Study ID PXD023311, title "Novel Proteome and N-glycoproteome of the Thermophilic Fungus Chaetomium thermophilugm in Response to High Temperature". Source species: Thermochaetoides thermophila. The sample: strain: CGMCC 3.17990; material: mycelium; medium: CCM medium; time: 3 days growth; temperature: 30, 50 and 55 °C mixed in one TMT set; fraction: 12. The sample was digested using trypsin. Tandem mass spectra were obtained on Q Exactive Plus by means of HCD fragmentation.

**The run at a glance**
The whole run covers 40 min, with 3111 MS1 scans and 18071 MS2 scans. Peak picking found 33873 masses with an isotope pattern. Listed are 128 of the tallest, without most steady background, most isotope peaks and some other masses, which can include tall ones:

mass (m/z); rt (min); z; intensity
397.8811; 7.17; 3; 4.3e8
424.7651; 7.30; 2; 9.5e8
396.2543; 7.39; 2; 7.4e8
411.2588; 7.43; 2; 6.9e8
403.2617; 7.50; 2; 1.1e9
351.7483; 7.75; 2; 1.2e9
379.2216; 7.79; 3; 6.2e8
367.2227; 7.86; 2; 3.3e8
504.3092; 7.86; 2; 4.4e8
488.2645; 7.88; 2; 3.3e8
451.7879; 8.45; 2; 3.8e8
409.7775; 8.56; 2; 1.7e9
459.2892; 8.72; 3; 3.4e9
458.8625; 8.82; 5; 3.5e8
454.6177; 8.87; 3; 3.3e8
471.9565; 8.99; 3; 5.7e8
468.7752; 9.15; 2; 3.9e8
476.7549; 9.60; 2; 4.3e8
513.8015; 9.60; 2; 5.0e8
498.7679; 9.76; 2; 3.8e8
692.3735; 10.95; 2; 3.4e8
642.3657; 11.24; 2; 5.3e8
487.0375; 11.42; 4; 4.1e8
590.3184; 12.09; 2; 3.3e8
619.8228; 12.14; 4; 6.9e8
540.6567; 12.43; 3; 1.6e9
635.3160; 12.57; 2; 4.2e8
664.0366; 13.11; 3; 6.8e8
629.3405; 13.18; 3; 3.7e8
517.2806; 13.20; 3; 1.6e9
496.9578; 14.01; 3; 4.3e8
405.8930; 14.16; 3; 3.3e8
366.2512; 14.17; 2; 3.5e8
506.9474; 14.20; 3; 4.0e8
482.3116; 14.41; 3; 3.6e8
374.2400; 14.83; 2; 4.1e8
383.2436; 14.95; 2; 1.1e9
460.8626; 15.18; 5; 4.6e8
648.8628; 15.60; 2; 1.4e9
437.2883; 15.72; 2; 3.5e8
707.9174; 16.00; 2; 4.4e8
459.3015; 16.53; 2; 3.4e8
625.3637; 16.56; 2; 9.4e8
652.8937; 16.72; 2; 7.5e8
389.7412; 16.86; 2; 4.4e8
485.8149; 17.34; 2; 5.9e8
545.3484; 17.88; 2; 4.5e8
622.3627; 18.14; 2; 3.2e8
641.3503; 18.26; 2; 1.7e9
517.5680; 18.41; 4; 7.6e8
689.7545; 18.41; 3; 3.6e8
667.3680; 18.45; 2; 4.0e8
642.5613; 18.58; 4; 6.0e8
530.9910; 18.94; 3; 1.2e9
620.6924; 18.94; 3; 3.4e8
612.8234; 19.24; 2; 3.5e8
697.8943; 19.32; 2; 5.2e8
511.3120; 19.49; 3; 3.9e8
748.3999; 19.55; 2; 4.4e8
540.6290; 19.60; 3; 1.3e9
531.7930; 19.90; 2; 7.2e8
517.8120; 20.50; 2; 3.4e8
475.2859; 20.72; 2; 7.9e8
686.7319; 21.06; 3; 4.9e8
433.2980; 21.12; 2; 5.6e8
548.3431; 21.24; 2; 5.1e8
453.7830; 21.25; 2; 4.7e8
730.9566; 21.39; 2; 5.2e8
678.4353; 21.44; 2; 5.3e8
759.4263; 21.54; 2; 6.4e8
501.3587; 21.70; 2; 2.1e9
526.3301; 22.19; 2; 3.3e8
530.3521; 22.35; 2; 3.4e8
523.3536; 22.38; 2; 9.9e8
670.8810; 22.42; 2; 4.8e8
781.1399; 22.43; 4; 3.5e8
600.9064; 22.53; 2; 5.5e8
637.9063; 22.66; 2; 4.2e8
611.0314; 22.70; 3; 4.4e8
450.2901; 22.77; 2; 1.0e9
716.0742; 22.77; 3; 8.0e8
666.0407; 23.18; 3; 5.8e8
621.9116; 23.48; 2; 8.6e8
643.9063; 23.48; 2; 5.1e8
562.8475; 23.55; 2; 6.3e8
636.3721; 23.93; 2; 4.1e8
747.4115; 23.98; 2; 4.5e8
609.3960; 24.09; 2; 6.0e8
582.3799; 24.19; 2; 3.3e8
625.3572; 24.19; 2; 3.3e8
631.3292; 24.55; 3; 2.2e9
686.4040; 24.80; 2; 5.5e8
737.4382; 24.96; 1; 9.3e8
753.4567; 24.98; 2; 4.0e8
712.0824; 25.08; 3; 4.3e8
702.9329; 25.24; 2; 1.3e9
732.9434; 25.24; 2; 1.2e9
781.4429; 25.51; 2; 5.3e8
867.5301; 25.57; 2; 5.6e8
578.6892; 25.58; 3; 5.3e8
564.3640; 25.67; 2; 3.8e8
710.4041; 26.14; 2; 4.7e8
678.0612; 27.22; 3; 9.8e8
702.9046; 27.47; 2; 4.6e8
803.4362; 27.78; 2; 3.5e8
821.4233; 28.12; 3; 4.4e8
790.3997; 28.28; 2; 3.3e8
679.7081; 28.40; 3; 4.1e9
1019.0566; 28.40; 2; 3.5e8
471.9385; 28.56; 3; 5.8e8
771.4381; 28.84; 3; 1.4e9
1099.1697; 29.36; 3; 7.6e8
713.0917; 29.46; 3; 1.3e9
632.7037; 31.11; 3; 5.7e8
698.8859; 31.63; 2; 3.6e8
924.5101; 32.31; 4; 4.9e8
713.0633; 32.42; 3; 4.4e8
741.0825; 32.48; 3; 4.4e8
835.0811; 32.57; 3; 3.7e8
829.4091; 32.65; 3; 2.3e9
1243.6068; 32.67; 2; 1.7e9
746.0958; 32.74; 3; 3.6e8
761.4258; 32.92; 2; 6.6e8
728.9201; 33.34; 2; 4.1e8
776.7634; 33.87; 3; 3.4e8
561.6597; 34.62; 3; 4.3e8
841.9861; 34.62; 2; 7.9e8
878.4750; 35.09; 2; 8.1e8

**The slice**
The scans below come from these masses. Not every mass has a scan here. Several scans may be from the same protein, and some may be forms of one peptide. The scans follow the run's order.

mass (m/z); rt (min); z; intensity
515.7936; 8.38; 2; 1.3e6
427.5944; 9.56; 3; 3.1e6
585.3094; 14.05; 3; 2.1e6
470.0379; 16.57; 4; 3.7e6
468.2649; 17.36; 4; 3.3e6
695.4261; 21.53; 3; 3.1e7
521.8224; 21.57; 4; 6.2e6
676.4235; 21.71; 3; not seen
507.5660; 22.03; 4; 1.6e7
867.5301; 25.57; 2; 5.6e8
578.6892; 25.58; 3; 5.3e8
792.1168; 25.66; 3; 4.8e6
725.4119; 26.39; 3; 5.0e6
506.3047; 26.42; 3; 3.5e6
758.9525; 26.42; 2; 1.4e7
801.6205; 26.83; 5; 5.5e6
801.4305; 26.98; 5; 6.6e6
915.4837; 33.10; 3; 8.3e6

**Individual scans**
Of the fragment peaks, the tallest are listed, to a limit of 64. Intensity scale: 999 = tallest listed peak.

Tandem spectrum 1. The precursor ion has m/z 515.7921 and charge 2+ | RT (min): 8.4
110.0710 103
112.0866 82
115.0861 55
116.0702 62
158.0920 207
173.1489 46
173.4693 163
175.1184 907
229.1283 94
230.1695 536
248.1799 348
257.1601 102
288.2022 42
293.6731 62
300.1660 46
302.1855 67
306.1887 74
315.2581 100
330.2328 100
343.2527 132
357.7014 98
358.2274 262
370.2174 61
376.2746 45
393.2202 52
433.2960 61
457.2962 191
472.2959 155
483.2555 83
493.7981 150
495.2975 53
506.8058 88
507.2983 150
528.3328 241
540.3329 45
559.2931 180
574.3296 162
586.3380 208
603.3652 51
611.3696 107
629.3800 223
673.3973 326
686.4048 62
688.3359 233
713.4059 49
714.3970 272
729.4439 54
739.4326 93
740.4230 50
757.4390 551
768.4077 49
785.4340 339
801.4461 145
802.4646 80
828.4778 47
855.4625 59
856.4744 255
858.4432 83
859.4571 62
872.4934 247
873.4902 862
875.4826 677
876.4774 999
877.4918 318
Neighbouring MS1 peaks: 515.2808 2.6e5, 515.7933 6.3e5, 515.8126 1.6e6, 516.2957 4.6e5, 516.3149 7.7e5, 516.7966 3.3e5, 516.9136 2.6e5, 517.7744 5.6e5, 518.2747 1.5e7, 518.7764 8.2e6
Identified fragments: y1 at 175.1184, y5 at 559.2931, y6 at 688.3359, b1 at 343.2527, b2 at 472.2959, b3 at 586.3380, b4 at 714.3970, b5 at 785.4340, b6 at 856.4744, y1-NH3 at 158.0920, y2-NH3 at 229.1283, y3-NH3 at 300.1660, b5-NH3 at 768.4077, a1 at 315.2581, a4 at 686.4048, a6 at 828.4778, imm R-NH3 at 112.0866, tag ion at 230.1695
What it could be:
  [TMT6plex]-IENQAAR	90%
Protein: Zn(2)-C6 fungal-type domain-containing protein (CTHT_0048430, G0SB04, Chaetomium thermophilum)
Another precursor seems to contribute: [TMT6plex]-QVATQVR, charge 2, m/z 515.81; its peaks: b2 at 457.2962, b3 at 528.3328, y5 at 574.3296, b4 at 629.3800, y6 at 673.3973, b5 at 757.4390

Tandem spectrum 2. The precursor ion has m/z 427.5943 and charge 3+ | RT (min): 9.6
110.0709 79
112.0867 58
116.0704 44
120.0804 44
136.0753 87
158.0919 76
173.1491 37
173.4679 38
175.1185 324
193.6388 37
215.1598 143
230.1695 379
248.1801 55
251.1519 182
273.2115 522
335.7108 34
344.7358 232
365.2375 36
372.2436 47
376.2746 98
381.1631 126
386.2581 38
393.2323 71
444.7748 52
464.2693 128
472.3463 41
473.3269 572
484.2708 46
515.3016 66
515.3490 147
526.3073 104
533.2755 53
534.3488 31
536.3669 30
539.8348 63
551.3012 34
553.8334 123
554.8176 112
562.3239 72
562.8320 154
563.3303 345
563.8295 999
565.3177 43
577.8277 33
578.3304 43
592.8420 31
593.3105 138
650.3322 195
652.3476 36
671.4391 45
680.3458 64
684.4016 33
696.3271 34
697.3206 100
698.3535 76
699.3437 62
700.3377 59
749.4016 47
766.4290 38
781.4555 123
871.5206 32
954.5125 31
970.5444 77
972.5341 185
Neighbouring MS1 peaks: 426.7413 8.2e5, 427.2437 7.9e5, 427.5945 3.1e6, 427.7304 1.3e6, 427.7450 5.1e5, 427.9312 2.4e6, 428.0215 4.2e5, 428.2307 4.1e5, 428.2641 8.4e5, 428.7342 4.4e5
Identified fragments: y1 at 175.1185, y4++ at 344.7358, y6++ at 444.7748, b1 at 393.2323, b2 at 464.2693, b3 at 593.3105, b4 at 650.3322, b5 at 749.4016, b6++ at 553.8334, y1-NH3 at 158.0919, y2-NH3 at 515.3490, y4-NH3 at 671.4391, y6-NH3 at 871.5206, a1 at 365.2375, a3 at 565.3177, imm R-NH3 at 112.0867, imm Y at 136.0753, tag ion at 230.1695
What it could be:
  [TMT6plex]-YAEGVK[TMT6plex]R	99%
Protein: Formate dehydrogenase (FDH, G0SGU4, Chaetomium thermophilum)

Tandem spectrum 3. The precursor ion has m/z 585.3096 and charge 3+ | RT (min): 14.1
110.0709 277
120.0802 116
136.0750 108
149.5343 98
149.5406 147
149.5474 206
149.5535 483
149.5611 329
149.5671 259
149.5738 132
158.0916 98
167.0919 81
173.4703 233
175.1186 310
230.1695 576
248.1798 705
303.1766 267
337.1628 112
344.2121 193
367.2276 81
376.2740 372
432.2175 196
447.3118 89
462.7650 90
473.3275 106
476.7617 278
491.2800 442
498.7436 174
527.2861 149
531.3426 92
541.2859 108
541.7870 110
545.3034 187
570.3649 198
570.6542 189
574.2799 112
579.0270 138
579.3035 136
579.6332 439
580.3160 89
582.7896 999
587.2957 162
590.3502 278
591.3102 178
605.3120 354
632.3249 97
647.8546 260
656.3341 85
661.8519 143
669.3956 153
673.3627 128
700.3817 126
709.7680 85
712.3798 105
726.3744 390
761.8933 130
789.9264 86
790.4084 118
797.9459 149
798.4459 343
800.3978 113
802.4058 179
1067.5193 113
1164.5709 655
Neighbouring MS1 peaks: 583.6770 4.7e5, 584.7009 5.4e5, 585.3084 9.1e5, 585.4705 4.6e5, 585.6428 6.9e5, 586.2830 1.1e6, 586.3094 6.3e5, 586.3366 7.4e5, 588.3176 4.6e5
Identified fragments: y1 at 175.1186, y3 at 303.1766, y4 at 432.2175, y5 at 545.3034, y6 at 673.3627, y7 at 802.4058, y8++ at 498.7436, y9 at 1067.5193, y10 at 1164.5709, y10++ at 582.7896, y11++ at 632.3249, b1 at 344.2121, b2 at 491.2800, b3 at 590.3502, b6++ at 476.7617, b7++ at 541.2859, b8++ at 605.3120, b9++ at 661.8519, b10++ at 726.3744, b11++ at 761.8933, b12++ at 790.4084, y1-NH3 at 158.0916, y6-NH3 at 656.3341, y10-NH3++ at 574.2799, b4-H2O at 669.3956, parent-H2O+++ at 579.3035, parent-NH3+++ at 579.6332, imm H at 110.0709, imm F at 120.0802, tag ion at 230.1695, b7++ isotope at 541.7870
What it could be:
  [TMT6plex]-NFVPAH[Carbamidomethyl]EQIEAGR	90%
Protein: Formate dehydrogenase (FDH, G0SGU4, Chaetomium thermophilum)

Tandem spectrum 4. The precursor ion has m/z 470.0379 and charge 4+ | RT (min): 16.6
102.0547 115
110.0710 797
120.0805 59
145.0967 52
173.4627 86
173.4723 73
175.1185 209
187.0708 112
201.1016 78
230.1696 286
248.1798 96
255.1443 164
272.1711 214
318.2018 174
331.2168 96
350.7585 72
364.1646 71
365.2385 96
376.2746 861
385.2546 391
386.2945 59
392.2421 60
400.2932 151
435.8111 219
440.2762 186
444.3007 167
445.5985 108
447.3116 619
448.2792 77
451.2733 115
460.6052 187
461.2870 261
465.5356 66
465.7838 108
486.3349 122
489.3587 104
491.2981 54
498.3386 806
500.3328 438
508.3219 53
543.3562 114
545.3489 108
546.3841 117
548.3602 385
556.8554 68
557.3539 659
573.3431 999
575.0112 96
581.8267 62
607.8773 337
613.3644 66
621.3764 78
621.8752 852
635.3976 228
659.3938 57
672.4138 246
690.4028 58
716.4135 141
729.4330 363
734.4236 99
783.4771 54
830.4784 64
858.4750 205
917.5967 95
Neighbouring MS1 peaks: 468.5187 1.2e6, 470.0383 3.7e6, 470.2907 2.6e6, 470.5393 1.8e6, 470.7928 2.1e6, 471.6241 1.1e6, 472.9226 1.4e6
Identified fragments: y1 at 175.1185, y2 at 272.1711, y3 at 385.2546, y4 at 498.3386, y5 at 635.3976, y5++ at 318.2018, b2++ at 350.7585, b3++ at 400.2932, b4++ at 435.8111, b5++ at 500.3328, b6++ at 557.3539, b7++ at 621.8752, b8++ at 690.4028, b8+++ at 460.6052, y2-NH3 at 255.1443, b7-NH3++ at 613.3644, parent-H2O++++ at 465.5356, parent-NH3++++ at 465.7838, internal HLLP at 461.2870, imm E at 102.0547, imm H at 110.0710, tag ion at 230.1696
What it could be:
  [TMT6plex]-K[TMT6plex]LVAENEHLLPR	99%
Protein: Ribosome biogenesis protein RLP24 (CTHT_0039400, G0S497, Chaetomium thermophilum)

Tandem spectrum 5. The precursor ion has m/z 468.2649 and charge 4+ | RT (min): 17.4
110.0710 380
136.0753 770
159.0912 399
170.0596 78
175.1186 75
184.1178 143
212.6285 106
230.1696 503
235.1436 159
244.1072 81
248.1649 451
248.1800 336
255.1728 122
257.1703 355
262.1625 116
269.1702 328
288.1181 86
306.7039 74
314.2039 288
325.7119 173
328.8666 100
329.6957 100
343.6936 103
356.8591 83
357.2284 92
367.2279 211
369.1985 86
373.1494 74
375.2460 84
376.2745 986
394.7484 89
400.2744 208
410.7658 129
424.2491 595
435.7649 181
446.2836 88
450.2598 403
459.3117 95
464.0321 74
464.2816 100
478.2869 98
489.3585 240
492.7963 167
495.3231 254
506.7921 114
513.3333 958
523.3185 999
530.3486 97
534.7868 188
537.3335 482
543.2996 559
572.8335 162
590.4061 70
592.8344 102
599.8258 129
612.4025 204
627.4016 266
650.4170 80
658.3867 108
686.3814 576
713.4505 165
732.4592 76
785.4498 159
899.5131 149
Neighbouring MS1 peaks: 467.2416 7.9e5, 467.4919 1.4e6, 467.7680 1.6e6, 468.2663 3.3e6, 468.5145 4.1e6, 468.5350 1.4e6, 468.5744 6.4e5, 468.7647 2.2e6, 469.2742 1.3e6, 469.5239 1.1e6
Identified fragments: y1 at 376.2745, y2 at 513.3333, y2++ at 257.1703, y3 at 612.4025, y3++ at 306.7039, y4 at 713.4505, y4++ at 357.2284, y6 at 899.5131, y6++ at 450.2598, y7++ at 543.2996, y8++ at 592.8344, b1 at 367.2279, b1++ at 184.1178, b2 at 424.2491, b2++ at 212.6285, b3 at 523.3185, b3++ at 262.1625, b4 at 686.3814, b4++ at 343.6936, b5 at 785.4498, y7-NH3++ at 534.7868, a3 at 495.3231, a4 at 658.3867, internal WG at 244.1072, internal GET at 288.1181, internal WGE at 373.1494, imm H at 110.0710, imm Y at 136.0753, imm W at 159.0912, tag ion at 230.1696
What it could be:
  [TMT6plex]-HGVYVWGETVHK[TMT6plex]	99%
Protein: Methylthioribulose-1-phosphate dehydratase (MDE1, G0SDZ8, Chaetomium thermophilum)

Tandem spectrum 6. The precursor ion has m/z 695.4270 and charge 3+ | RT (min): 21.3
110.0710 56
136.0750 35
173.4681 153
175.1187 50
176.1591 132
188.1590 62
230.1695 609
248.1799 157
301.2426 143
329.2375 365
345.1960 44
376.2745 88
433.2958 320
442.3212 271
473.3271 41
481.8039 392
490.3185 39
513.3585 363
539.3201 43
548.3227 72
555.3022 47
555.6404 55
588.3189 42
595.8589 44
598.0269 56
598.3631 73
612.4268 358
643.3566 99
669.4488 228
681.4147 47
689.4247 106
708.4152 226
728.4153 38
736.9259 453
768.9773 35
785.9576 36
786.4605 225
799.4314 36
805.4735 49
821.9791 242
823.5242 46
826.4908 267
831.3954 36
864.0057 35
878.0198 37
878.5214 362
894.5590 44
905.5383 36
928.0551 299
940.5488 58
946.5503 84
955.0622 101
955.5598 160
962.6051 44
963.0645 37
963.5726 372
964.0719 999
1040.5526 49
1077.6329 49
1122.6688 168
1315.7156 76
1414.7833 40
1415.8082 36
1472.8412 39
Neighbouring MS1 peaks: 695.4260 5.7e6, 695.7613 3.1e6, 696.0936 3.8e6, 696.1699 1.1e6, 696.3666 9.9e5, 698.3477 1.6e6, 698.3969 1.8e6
Identified fragments: y1 at 376.2745, y2 at 433.2958, y4 at 962.6051, y4++ at 481.8039, y5 at 1077.6329, y5++ at 539.3201, y6++ at 595.8589, y9++ at 708.4152, y10 at 1472.8412, y10++ at 736.9259, y11++ at 786.4605, y12++ at 821.9791, y12+++ at 548.3227, y13++ at 878.5214, b1 at 329.2375, b2 at 442.3212, b3 at 513.3585, b4 at 612.4268, b5 at 669.4488, b7 at 823.5242, b8 at 894.5590, b10 at 1122.6688, b12++ at 826.4908, y3-NH3 at 588.3189, y10-NH3++ at 728.4153, a1 at 301.2426, parent-H2O+++ at 689.4247, tag ion at 230.1695
What it could be:
  [TMT6plex]-VLAVGPGALDK[TMT6plex]D[Carbamidomethyl]GK[TMT6plex]	90%
Protein: Putative mitochondrial 10 kDa heat shock protein (CTHT_0031390, G0S4L1, Chaetomium thermophilum)

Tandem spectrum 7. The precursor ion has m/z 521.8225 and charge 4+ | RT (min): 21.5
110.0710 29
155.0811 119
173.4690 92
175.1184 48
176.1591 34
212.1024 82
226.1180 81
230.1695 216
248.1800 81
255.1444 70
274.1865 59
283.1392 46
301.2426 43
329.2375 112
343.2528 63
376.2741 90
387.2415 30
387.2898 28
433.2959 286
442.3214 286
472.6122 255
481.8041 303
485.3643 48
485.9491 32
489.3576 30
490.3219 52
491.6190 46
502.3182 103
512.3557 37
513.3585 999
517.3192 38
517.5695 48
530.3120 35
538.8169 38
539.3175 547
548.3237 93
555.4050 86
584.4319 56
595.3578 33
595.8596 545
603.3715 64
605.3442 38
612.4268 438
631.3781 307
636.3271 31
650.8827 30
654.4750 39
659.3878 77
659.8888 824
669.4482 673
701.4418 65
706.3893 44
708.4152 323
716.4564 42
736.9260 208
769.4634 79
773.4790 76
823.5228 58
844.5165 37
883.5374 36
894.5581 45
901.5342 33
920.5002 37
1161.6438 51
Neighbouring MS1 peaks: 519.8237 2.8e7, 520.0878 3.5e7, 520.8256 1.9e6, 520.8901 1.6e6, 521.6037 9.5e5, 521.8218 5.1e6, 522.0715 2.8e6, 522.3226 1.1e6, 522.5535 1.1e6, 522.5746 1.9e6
Same neutral mass as scan 6, at another charge and at about the same time. Shared peaks include scan 6's y1, y2, y4++, y5++, y6++, y9++, y10++ and y12+++.
Identified fragments: y1 at 376.2741, y2 at 433.2959, y3 at 605.3442, y4++ at 481.8041, y5++ at 539.3175, y6++ at 595.8596, y7++ at 631.3781, y8++ at 659.8888, y9++ at 708.4152, y9+++ at 472.6122, y10++ at 736.9260, y10+++ at 491.6190, y12+++ at 548.3237, b1 at 329.2375, b2 at 442.3214, b3 at 513.3585, b4 at 612.4268, b5 at 669.4482, b7 at 823.5228, b8 at 894.5581, y5-H2O++ at 530.3120, y8-H2O++ at 650.8827, a1 at 301.2426, a3 at 485.3643, a4 at 584.4319, parent-H2O++++ at 517.3192, parent-NH3++++ at 517.5695, internal GP at 155.0811, internal GPG at 212.1024, internal PGA at 226.1180, internal GPGA at 283.1392, tag ion at 230.1695
What it could be:
  [TMT6plex]-VLAVGPGALDK[TMT6plex]D[Carbamidomethyl]GK[TMT6plex]	70%
  [TMT6plex]-VLAVGPGALD[Carbamidomethyl]K[TMT6plex]DGK[TMT6plex]	5%
  something unlisted	25%
Localization is not certain.
Protein: Putative mitochondrial 10 kDa heat shock protein (CTHT_0031390, G0S4L1, Chaetomium thermophilum), if the peptide is right

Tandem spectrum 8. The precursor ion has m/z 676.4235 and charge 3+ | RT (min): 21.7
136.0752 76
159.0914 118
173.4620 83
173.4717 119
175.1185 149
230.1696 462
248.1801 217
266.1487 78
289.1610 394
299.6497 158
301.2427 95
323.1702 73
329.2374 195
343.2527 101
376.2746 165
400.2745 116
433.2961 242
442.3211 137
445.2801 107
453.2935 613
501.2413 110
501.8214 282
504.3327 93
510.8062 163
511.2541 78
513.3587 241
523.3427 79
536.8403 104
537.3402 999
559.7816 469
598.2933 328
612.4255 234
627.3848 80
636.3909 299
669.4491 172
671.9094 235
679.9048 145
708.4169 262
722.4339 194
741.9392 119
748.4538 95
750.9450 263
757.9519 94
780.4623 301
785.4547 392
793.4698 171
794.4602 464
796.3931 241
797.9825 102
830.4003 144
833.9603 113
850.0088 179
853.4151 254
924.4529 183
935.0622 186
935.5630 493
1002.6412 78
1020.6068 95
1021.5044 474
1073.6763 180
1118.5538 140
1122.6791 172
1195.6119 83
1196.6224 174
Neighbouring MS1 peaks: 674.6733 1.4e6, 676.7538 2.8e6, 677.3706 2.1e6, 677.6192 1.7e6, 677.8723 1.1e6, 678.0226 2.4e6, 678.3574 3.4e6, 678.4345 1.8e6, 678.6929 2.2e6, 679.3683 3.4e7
Compared with scan 6, this peptide measures about 57.01 Da lighter. The peaks in common include that scan's b1, b2, b3, b4, b5, b10, y1 and y2. Shifted by that mass, divided by the ion's charge: scan 6's b12++ to 797.9825, y4++ to 453.2935, y5 to 1020.6068, y5++ to 510.8062, y9++ to 679.9048.
Identified fragments: y1 at 376.2746, y2 at 433.2961, y4++ at 453.2935, y5 at 1020.6068, y5++ at 510.8062, y9++ at 679.9048, y10++ at 708.4169, y11++ at 757.9519, y12++ at 793.4698, y13++ at 850.0088, b1 at 329.2374, b2 at 442.3211, b3 at 513.3587, b4 at 612.4255, b5 at 669.4491, b10 at 1122.6791, b12++ at 797.9825, y3-NH3++ at 266.1487, a1 at 301.2427, tag ion at 230.1696
What it could be:
  [TMT6plex]-VLAVGPGALDK[TMT6plex]DGK[TMT6plex]	90%
Protein: Putative mitochondrial 10 kDa heat shock protein (CTHT_0031390, G0S4L1, Chaetomium thermophilum)

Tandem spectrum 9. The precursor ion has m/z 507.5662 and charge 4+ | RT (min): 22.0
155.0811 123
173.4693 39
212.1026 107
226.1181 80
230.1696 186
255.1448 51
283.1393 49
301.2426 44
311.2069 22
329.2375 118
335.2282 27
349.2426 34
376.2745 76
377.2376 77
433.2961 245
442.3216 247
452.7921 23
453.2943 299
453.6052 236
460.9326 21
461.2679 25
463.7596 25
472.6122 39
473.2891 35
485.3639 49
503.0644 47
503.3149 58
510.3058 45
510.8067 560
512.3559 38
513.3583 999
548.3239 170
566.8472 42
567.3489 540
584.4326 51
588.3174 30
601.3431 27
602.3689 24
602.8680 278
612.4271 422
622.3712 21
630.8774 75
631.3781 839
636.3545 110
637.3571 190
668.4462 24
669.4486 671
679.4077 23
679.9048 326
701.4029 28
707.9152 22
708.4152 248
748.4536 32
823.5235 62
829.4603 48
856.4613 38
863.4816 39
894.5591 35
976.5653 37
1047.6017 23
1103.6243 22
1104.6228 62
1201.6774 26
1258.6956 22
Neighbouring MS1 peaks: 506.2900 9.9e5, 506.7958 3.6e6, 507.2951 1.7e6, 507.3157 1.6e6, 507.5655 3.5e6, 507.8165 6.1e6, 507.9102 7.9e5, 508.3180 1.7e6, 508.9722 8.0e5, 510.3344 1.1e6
Same neutral mass as scan 8, in a different charge state and at about the same time. The peaks in common include that scan's b4, b5, y1, y2, y4++, y5++, y9++ and y10++.
Identified fragments: y1 at 376.2745, y2 at 433.2961, y3 at 548.3239, y4++ at 453.2943, y5++ at 510.8067, y6++ at 567.3489, y7++ at 602.8680, y8++ at 631.3781, y9++ at 679.9048, y9+++ at 453.6052, y10++ at 708.4152, y10+++ at 472.6122, b1 at 329.2375, b2 at 442.3216, b3 at 513.3583, b4 at 612.4271, b5 at 669.4486, b7 at 823.5235, b8 at 894.5591, y8-H2O++ at 622.3712, a1 at 301.2426, a3 at 485.3639, a4 at 584.4326, parent-H2O++++ at 503.0644, parent-NH3++++ at 503.3149, internal GP at 155.0811, internal GPG at 212.1026, internal PGA at 226.1181, internal GPGA at 283.1393, internal DK[TMT6plex] at 473.2891, internal DK[TMT6plex]D at 588.3174, internal LDK[TMT6plex]D at 701.4029, tag ion at 230.1696
What it could be:
  [TMT6plex]-VLAVGPGALDK[TMT6plex]DGK[TMT6plex]	99%
Protein: Putative mitochondrial 10 kDa heat shock protein (CTHT_0031390, G0S4L1, Chaetomium thermophilum)

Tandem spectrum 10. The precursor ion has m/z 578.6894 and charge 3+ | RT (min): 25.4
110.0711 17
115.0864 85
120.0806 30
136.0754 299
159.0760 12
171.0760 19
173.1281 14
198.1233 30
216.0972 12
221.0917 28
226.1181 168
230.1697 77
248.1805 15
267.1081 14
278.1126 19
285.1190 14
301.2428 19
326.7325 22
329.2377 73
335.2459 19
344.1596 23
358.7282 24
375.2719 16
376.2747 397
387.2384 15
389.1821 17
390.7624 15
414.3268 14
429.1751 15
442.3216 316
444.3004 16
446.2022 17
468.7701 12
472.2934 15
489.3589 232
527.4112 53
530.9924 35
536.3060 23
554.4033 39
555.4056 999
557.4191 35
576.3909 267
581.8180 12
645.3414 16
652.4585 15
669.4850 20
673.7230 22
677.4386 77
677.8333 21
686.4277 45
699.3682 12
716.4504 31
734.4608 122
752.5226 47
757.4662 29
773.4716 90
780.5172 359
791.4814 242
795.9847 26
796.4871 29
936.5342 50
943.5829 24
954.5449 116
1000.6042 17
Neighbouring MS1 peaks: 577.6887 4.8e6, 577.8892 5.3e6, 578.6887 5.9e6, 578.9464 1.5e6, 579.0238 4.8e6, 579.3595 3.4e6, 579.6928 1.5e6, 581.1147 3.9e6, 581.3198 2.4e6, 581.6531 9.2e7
Identified fragments: y1 at 376.2747, y2 at 489.3589, y3 at 576.3909, y4 at 677.4386, y5 at 734.4608, y6 at 791.4814, y7 at 954.5449, b1 at 329.2377, b2 at 442.3216, b3 at 555.4056, b4 at 652.4585, b5 at 780.5172, b6 at 943.5829, b7 at 1000.6042, y5-H2O at 716.4504, y5-H2O++ at 358.7282, y6-H2O at 773.4716, y6-H2O++ at 387.2384, y7-H2O at 936.5342, y7-H2O++ at 468.7701, y9-NH3++ at 581.8180, a1 at 301.2428, a2 at 414.3268, a3 at 527.4112, a5 at 752.5226, internal GT at 159.0760, internal PQ-CO at 198.1233, internal GGT at 216.0972, internal YG at 221.0917, internal PQ at 226.1181, internal YGG at 278.1126, internal PQY at 389.1821, internal PQYG at 446.2022, imm Y at 136.0754, tag ion at 230.1697
What it could be:
  [TMT6plex]-VLIPQYGGTSIK[TMT6plex]	99%
Protein: Putative mitochondrial 10 kDa heat shock protein (CTHT_0031390, G0S4L1, Chaetomium thermophilum)

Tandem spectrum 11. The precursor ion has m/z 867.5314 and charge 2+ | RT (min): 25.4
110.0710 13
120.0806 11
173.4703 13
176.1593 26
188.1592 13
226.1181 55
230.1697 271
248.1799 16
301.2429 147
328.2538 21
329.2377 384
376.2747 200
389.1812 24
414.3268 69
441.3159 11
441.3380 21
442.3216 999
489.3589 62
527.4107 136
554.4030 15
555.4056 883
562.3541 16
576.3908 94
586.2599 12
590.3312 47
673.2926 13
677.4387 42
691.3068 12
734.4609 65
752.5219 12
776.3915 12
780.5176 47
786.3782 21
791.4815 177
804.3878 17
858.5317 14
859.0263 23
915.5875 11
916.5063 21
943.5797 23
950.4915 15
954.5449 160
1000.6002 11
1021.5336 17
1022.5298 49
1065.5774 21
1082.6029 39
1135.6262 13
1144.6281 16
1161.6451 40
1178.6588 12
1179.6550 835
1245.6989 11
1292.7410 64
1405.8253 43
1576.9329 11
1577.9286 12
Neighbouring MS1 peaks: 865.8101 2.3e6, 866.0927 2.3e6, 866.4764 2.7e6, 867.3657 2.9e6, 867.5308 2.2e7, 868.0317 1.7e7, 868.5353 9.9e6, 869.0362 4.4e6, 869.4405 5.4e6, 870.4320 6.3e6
The same neutral mass as scan 10, at another charge and at about the same time. Recurring here: that scan's b7, y1, y2, y3, y4, y5, y6 and y7.
Identified fragments: y1 at 376.2747, y2 at 489.3589, y3 at 576.3908, y4 at 677.4387, y5 at 734.4609, y6 at 791.4815, y7 at 954.5449, y8 at 1082.6029, y9 at 1179.6550, y9++ at 590.3312, y10 at 1292.7410, y11 at 1405.8253, b1 at 329.2377, b2 at 442.3216, b3 at 555.4056, b5 at 780.5176, b6 at 943.5797, b7 at 1000.6002, b10 at 1245.6989, y8-NH3 at 1065.5774, y9-H2O at 1161.6451, a1 at 301.2429, a2 at 414.3268, a3 at 527.4107, a5 at 752.5219, a6 at 915.5875, parent-H2O++ at 858.5317, internal PQ at 226.1181, internal PQY at 389.1812, tag ion at 230.1697, parent-H2O++ isotope at 859.0263
What it could be:
  [TMT6plex]-VLIPQYGGTSIK[TMT6plex]	99%
Protein: Putative mitochondrial 10 kDa heat shock protein (CTHT_0031390, G0S4L1, Chaetomium thermophilum)

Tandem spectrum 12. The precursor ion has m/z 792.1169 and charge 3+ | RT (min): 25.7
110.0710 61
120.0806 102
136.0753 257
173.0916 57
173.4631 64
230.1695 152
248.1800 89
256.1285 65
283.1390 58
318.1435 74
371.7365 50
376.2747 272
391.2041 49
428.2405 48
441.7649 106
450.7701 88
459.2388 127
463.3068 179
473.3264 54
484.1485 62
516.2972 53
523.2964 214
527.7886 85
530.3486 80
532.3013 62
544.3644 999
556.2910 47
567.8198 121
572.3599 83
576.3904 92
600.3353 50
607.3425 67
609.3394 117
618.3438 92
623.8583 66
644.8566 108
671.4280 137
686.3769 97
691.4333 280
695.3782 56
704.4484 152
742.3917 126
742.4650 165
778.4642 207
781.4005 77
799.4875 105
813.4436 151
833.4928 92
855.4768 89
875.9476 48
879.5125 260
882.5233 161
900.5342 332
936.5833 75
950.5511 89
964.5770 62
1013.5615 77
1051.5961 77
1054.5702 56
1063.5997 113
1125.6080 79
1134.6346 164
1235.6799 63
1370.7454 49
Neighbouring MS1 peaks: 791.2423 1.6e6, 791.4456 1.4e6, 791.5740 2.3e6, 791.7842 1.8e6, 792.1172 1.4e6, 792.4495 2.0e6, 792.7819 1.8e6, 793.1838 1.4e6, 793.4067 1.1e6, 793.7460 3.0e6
Identified fragments: y7 at 813.4436, y9 at 1013.5615, b7 at 964.5770, b10++ at 623.8583, a7 at 936.5833, tag ion at 230.1695
What it could be:
  [TMT6plex]-RTPPPSVPANLSLPLEEVAR via the M+2 peak	55%
  [TMT6plex]-RTPPPSVPAN[Deamidated]LSLPLEEVAR via the M+1 peak	15%
  something unlisted	30%
Either deamidation, or the instrument picked a heavier isotope.
Protein: Zn(2)-C6 fungal-type domain-containing protein (CTHT_0048430, G0SB04, Chaetomium thermophilum), if the peptide is right

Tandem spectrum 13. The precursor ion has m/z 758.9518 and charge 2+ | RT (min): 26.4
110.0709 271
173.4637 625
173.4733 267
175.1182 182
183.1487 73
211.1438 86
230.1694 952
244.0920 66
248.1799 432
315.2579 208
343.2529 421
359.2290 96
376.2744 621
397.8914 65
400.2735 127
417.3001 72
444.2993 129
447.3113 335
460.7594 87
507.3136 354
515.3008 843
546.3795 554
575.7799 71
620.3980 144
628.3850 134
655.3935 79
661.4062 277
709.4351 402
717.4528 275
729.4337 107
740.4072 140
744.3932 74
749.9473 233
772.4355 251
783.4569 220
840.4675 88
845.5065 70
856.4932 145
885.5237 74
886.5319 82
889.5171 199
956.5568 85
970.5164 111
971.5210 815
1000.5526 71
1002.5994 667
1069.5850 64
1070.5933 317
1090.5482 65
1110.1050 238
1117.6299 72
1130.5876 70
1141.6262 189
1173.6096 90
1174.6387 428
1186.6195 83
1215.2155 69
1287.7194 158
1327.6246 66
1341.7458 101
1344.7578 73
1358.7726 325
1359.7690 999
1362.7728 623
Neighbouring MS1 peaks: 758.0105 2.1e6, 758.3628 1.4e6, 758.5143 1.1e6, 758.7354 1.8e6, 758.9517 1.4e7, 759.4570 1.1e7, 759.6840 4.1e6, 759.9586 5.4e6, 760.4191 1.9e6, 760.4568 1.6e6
Identified fragments: y1 at 376.2744, y2 at 447.3113, y3 at 546.3795, y4 at 661.4062, y6 at 889.5171, y7 at 1002.5994, y8 at 1117.6299, y9 at 1174.6387, b1 at 343.2529, b2 at 400.2735, b3 at 515.3008, b4 at 628.3850, b6 at 856.4932, b7 at 971.5210, b8 at 1070.5933, b9 at 1141.6262, a1 at 315.2579, parent-H2O++ at 749.9473, tag ion at 230.1694
What it could be:
  [TMT6plex]-LGDLEVDVAK[TMT6plex]	99%
Protein: Putative cytoplasm protein (CTHT_0061410, G0SFB0, Chaetomium thermophilum)

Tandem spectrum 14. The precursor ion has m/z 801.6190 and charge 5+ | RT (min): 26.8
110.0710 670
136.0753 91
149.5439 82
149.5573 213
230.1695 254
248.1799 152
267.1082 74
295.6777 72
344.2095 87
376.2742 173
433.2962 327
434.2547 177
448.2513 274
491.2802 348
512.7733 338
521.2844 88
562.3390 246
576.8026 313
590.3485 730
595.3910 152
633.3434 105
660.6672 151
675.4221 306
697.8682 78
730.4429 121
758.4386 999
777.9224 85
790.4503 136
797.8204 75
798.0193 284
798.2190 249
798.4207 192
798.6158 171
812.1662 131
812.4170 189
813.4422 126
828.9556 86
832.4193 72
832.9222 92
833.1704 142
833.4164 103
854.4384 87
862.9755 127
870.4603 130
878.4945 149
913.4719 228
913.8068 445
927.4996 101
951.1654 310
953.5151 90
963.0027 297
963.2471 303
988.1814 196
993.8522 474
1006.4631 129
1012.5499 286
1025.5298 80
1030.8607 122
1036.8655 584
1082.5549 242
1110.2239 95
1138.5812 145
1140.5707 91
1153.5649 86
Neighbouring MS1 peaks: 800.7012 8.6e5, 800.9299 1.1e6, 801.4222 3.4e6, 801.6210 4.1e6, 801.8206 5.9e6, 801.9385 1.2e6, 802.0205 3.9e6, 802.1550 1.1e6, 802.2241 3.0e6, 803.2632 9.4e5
Relative to scan 3, the neutral mass is about 2250.15 Da heavier. The peaks in common include scan 3's b1, b2 and b3.
Identified fragments: y1 at 376.2742, y2 at 433.2962, y3 at 562.3390, y4 at 675.4221, y5 at 790.4503, y6 at 953.5151, y7 at 1082.5549, y9++ at 777.9224, y10++ at 813.4422, y11++ at 862.9755, y12++ at 927.4996, y14++ at 1012.5499, y20+++ at 913.8068, b1 at 344.2095, b2 at 491.2802, b3 at 590.3485, b5 at 758.4386, b6++ at 448.2513, b7++ at 512.7733, b8++ at 576.8026, b9++ at 633.3434, b10++ at 697.8682, b18++ at 1140.5707, a5 at 730.4429, parent-H2O^5 at 798.0193, parent-NH3^5 at 798.2190, internal HE at 267.1082, imm H at 110.0710, imm Y at 136.0753, tag ion at 230.1695, parent-NH3^5 isotope at 798.4207, parent-NH3^5 2nd isotope at 798.6158
What it could be:
  [TMT6plex]-NFVPAHEQIEAGR[Deamidated]WDVAEVAK[TMT6plex]DEYDLEGK[TMT6plex]	85%
  something unlisted	15%
Protein: Formate dehydrogenase (FDH, G0SGU4, Chaetomium thermophilum)

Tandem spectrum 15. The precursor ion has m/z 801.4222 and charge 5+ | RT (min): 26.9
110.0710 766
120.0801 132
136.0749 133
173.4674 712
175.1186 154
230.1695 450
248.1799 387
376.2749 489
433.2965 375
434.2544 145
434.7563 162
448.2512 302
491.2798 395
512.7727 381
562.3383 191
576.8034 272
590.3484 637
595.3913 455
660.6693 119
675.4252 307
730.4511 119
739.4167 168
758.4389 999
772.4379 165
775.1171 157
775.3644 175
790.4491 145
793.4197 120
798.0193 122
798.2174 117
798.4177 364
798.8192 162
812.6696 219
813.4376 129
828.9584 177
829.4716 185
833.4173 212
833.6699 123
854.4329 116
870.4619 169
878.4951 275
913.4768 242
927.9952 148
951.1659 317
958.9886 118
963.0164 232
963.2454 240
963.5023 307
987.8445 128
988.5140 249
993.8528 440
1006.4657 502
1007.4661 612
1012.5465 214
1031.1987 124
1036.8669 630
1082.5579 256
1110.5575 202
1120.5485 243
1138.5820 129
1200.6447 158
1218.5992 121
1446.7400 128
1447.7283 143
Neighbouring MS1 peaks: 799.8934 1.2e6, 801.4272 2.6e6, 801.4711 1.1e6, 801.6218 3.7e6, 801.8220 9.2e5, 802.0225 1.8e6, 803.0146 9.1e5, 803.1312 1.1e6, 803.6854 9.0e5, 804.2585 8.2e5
Relative to scan 14, this peptide measures about 0.98 Da lighter. Recurring here: that scan's y1, y2, y3, y4, y5, y7, y10++ and y14++. Moved by the same mass, divided by the ion's charge: scan 14's y20+++ to 913.4768.
Identified fragments: y1 at 376.2749, y2 at 433.2965, y3 at 562.3383, y4 at 675.4252, y5 at 790.4491, y7 at 1082.5579, y10++ at 813.4376, y13++ at 963.0164, y14++ at 1012.5465, y19+++ at 870.4619, y20+++ at 913.4768, y21+++ at 951.1659, y22+++ at 993.8528, y23+++ at 1036.8669, y26+++ at 1138.5820, b2 at 491.2798, b3 at 590.3484, b5 at 758.4389, b6++ at 448.2512, b7++ at 512.7727, b8++ at 576.8034, b15+++ at 660.6693, y5-H2O at 772.4379, parent-NH3^5 at 798.0193, imm H at 110.0710, imm F at 120.0801, imm Y at 136.0749, tag ion at 230.1695, parent-NH3^5 isotope at 798.2174, parent-NH3^5 2nd isotope at 798.4177
What it could be:
  [TMT6plex]-NFVPAHEQIEAGRWDVAEVAK[TMT6plex]DEYDLEGK[TMT6plex]	99%
Protein: Formate dehydrogenase (FDH, G0SGU4, Chaetomium thermophilum)

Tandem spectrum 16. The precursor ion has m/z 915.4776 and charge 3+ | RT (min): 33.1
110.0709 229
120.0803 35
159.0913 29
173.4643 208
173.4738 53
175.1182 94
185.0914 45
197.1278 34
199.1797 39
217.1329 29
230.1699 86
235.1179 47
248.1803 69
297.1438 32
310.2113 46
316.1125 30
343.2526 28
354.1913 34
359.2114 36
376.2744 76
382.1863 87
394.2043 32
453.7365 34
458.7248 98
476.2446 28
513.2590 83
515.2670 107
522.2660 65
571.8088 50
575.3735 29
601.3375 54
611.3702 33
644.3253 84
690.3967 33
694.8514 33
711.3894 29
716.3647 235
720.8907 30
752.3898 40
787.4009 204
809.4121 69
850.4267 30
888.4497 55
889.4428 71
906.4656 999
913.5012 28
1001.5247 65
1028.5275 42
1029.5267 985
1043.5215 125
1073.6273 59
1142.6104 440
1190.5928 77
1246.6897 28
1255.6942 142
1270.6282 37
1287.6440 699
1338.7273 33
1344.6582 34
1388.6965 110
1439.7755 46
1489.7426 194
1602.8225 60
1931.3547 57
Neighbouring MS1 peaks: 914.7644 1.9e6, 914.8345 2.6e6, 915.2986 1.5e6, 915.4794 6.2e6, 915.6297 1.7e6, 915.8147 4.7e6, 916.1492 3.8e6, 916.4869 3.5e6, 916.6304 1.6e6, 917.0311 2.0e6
Identified fragments: y1 at 175.1182, y4 at 476.2446, y6 at 752.3898, y7 at 809.4121, y8 at 906.4656, y8++ at 453.7365, y9 at 1043.5215, y9++ at 522.2660, y10 at 1190.5928, y11 at 1287.6440, y11++ at 644.3253, y12 at 1388.6965, y12++ at 694.8514, y13 at 1489.7426, y14 at 1602.8225, b1 at 359.2114, b3 at 601.3375, b4 at 716.3647, b5 at 787.4009, b7 at 1029.5267, b8 at 1142.6104, b9 at 1255.6942, y8-H2O at 888.4497, y8-NH3 at 889.4428, y9-H2O++ at 513.2590, y11-NH3 at 1270.6282, b10-H2O at 1338.7273, b11-H2O at 1439.7755, internal HP at 235.1179, internal EDA at 316.1125, internal PFH at 382.1863, imm H at 110.0709, imm F at 120.0803, tag ion at 230.1699
What it could be:
  [TMT6plex]-ELEDAEIIITTPFHPGYLTAER	99%
Protein: Formate dehydrogenase (FDH, G0SGU4, Chaetomium thermophilum)

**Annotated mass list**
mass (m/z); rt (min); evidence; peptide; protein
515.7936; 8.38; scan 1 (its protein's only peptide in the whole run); [TMT6plex]-IENQAAR; Zn(2)-C6 fungal-type domain-containing protein (G0SB04) (rests on one peptide)
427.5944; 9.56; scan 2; [TMT6plex]-YAEGVK[TMT6plex]R; FDH
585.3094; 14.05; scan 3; [TMT6plex]-NFVPAH[Carbamidomethyl]EQIEAGR; FDH
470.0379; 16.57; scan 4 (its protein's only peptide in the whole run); [TMT6plex]-K[TMT6plex]LVAENEHLLPR; Ribosome biogenesis protein RLP24 (G0S497) (rests on one peptide)
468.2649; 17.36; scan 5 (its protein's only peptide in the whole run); [TMT6plex]-HGVYVWGETVHK[TMT6plex]; MDE1 (rests on one peptide)
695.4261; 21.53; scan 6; [TMT6plex]-VLAVGPGALDK[TMT6plex]D[Carbamidomethyl]GK[TMT6plex]; Putative mitochondrial 10 kDa heat shock protein (G0S4L1)
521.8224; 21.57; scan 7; [TMT6plex]-VLAVGPGALDK[TMT6plex]D[Carbamidomethyl]GK[TMT6plex] (uncertain); Putative mitochondrial 10 kDa heat shock protein (G0S4L1), if the peptide is right
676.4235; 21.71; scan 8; [TMT6plex]-VLAVGPGALDK[TMT6plex]DGK[TMT6plex]; Putative mitochondrial 10 kDa heat shock protein (G0S4L1)
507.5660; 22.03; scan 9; [TMT6plex]-VLAVGPGALDK[TMT6plex]DGK[TMT6plex]; Putative mitochondrial 10 kDa heat shock protein (G0S4L1)
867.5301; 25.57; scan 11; [TMT6plex]-VLIPQYGGTSIK[TMT6plex]; Putative mitochondrial 10 kDa heat shock protein (G0S4L1)
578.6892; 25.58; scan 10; [TMT6plex]-VLIPQYGGTSIK[TMT6plex]; Putative mitochondrial 10 kDa heat shock protein (G0S4L1)
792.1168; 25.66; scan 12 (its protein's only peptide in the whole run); [TMT6plex]-RTPPPSVPANLSLPLEEVAR via the M+2 peak (uncertain); Zn(2)-C6 fungal-type domain-containing protein (G0SB04), if the peptide is right (rests on one peptide)
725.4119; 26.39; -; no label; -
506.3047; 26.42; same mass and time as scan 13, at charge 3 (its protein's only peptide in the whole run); [TMT6plex]-LGDLEVDVAK[TMT6plex]; Putative cytoplasm protein (G0SFB0) (rests on one peptide)
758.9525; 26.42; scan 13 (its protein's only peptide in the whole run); [TMT6plex]-LGDLEVDVAK[TMT6plex]; Putative cytoplasm protein (G0SFB0) (rests on one peptide)
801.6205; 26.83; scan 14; [TMT6plex]-NFVPAHEQIEAGR[Deamidated]WDVAEVAK[TMT6plex]DEYDLEGK[TMT6plex]; FDH
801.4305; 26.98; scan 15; [TMT6plex]-NFVPAHEQIEAGRWDVAEVAK[TMT6plex]DEYDLEGK[TMT6plex]; FDH
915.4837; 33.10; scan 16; [TMT6plex]-ELEDAEIIITTPFHPGYLTAER; FDH

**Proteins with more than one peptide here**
- Scans 2, 3, 14, 15 and 16: 4 peptides of Formate dehydrogenase (FDH, G0SGU4, Chaetomium thermophilum). These scans cover residues 58-79, 138-166 and 324-330 of its 370 residues.
- Scans 6, 8, 9, 10 and 11: 2 peptides of Putative mitochondrial 10 kDa heat shock protein (CTHT_0031390, G0S4L1, Chaetomium thermophilum). These scans cover residues 49-62 and 74-85 of its 105 residues. Scan 7 may belong here too.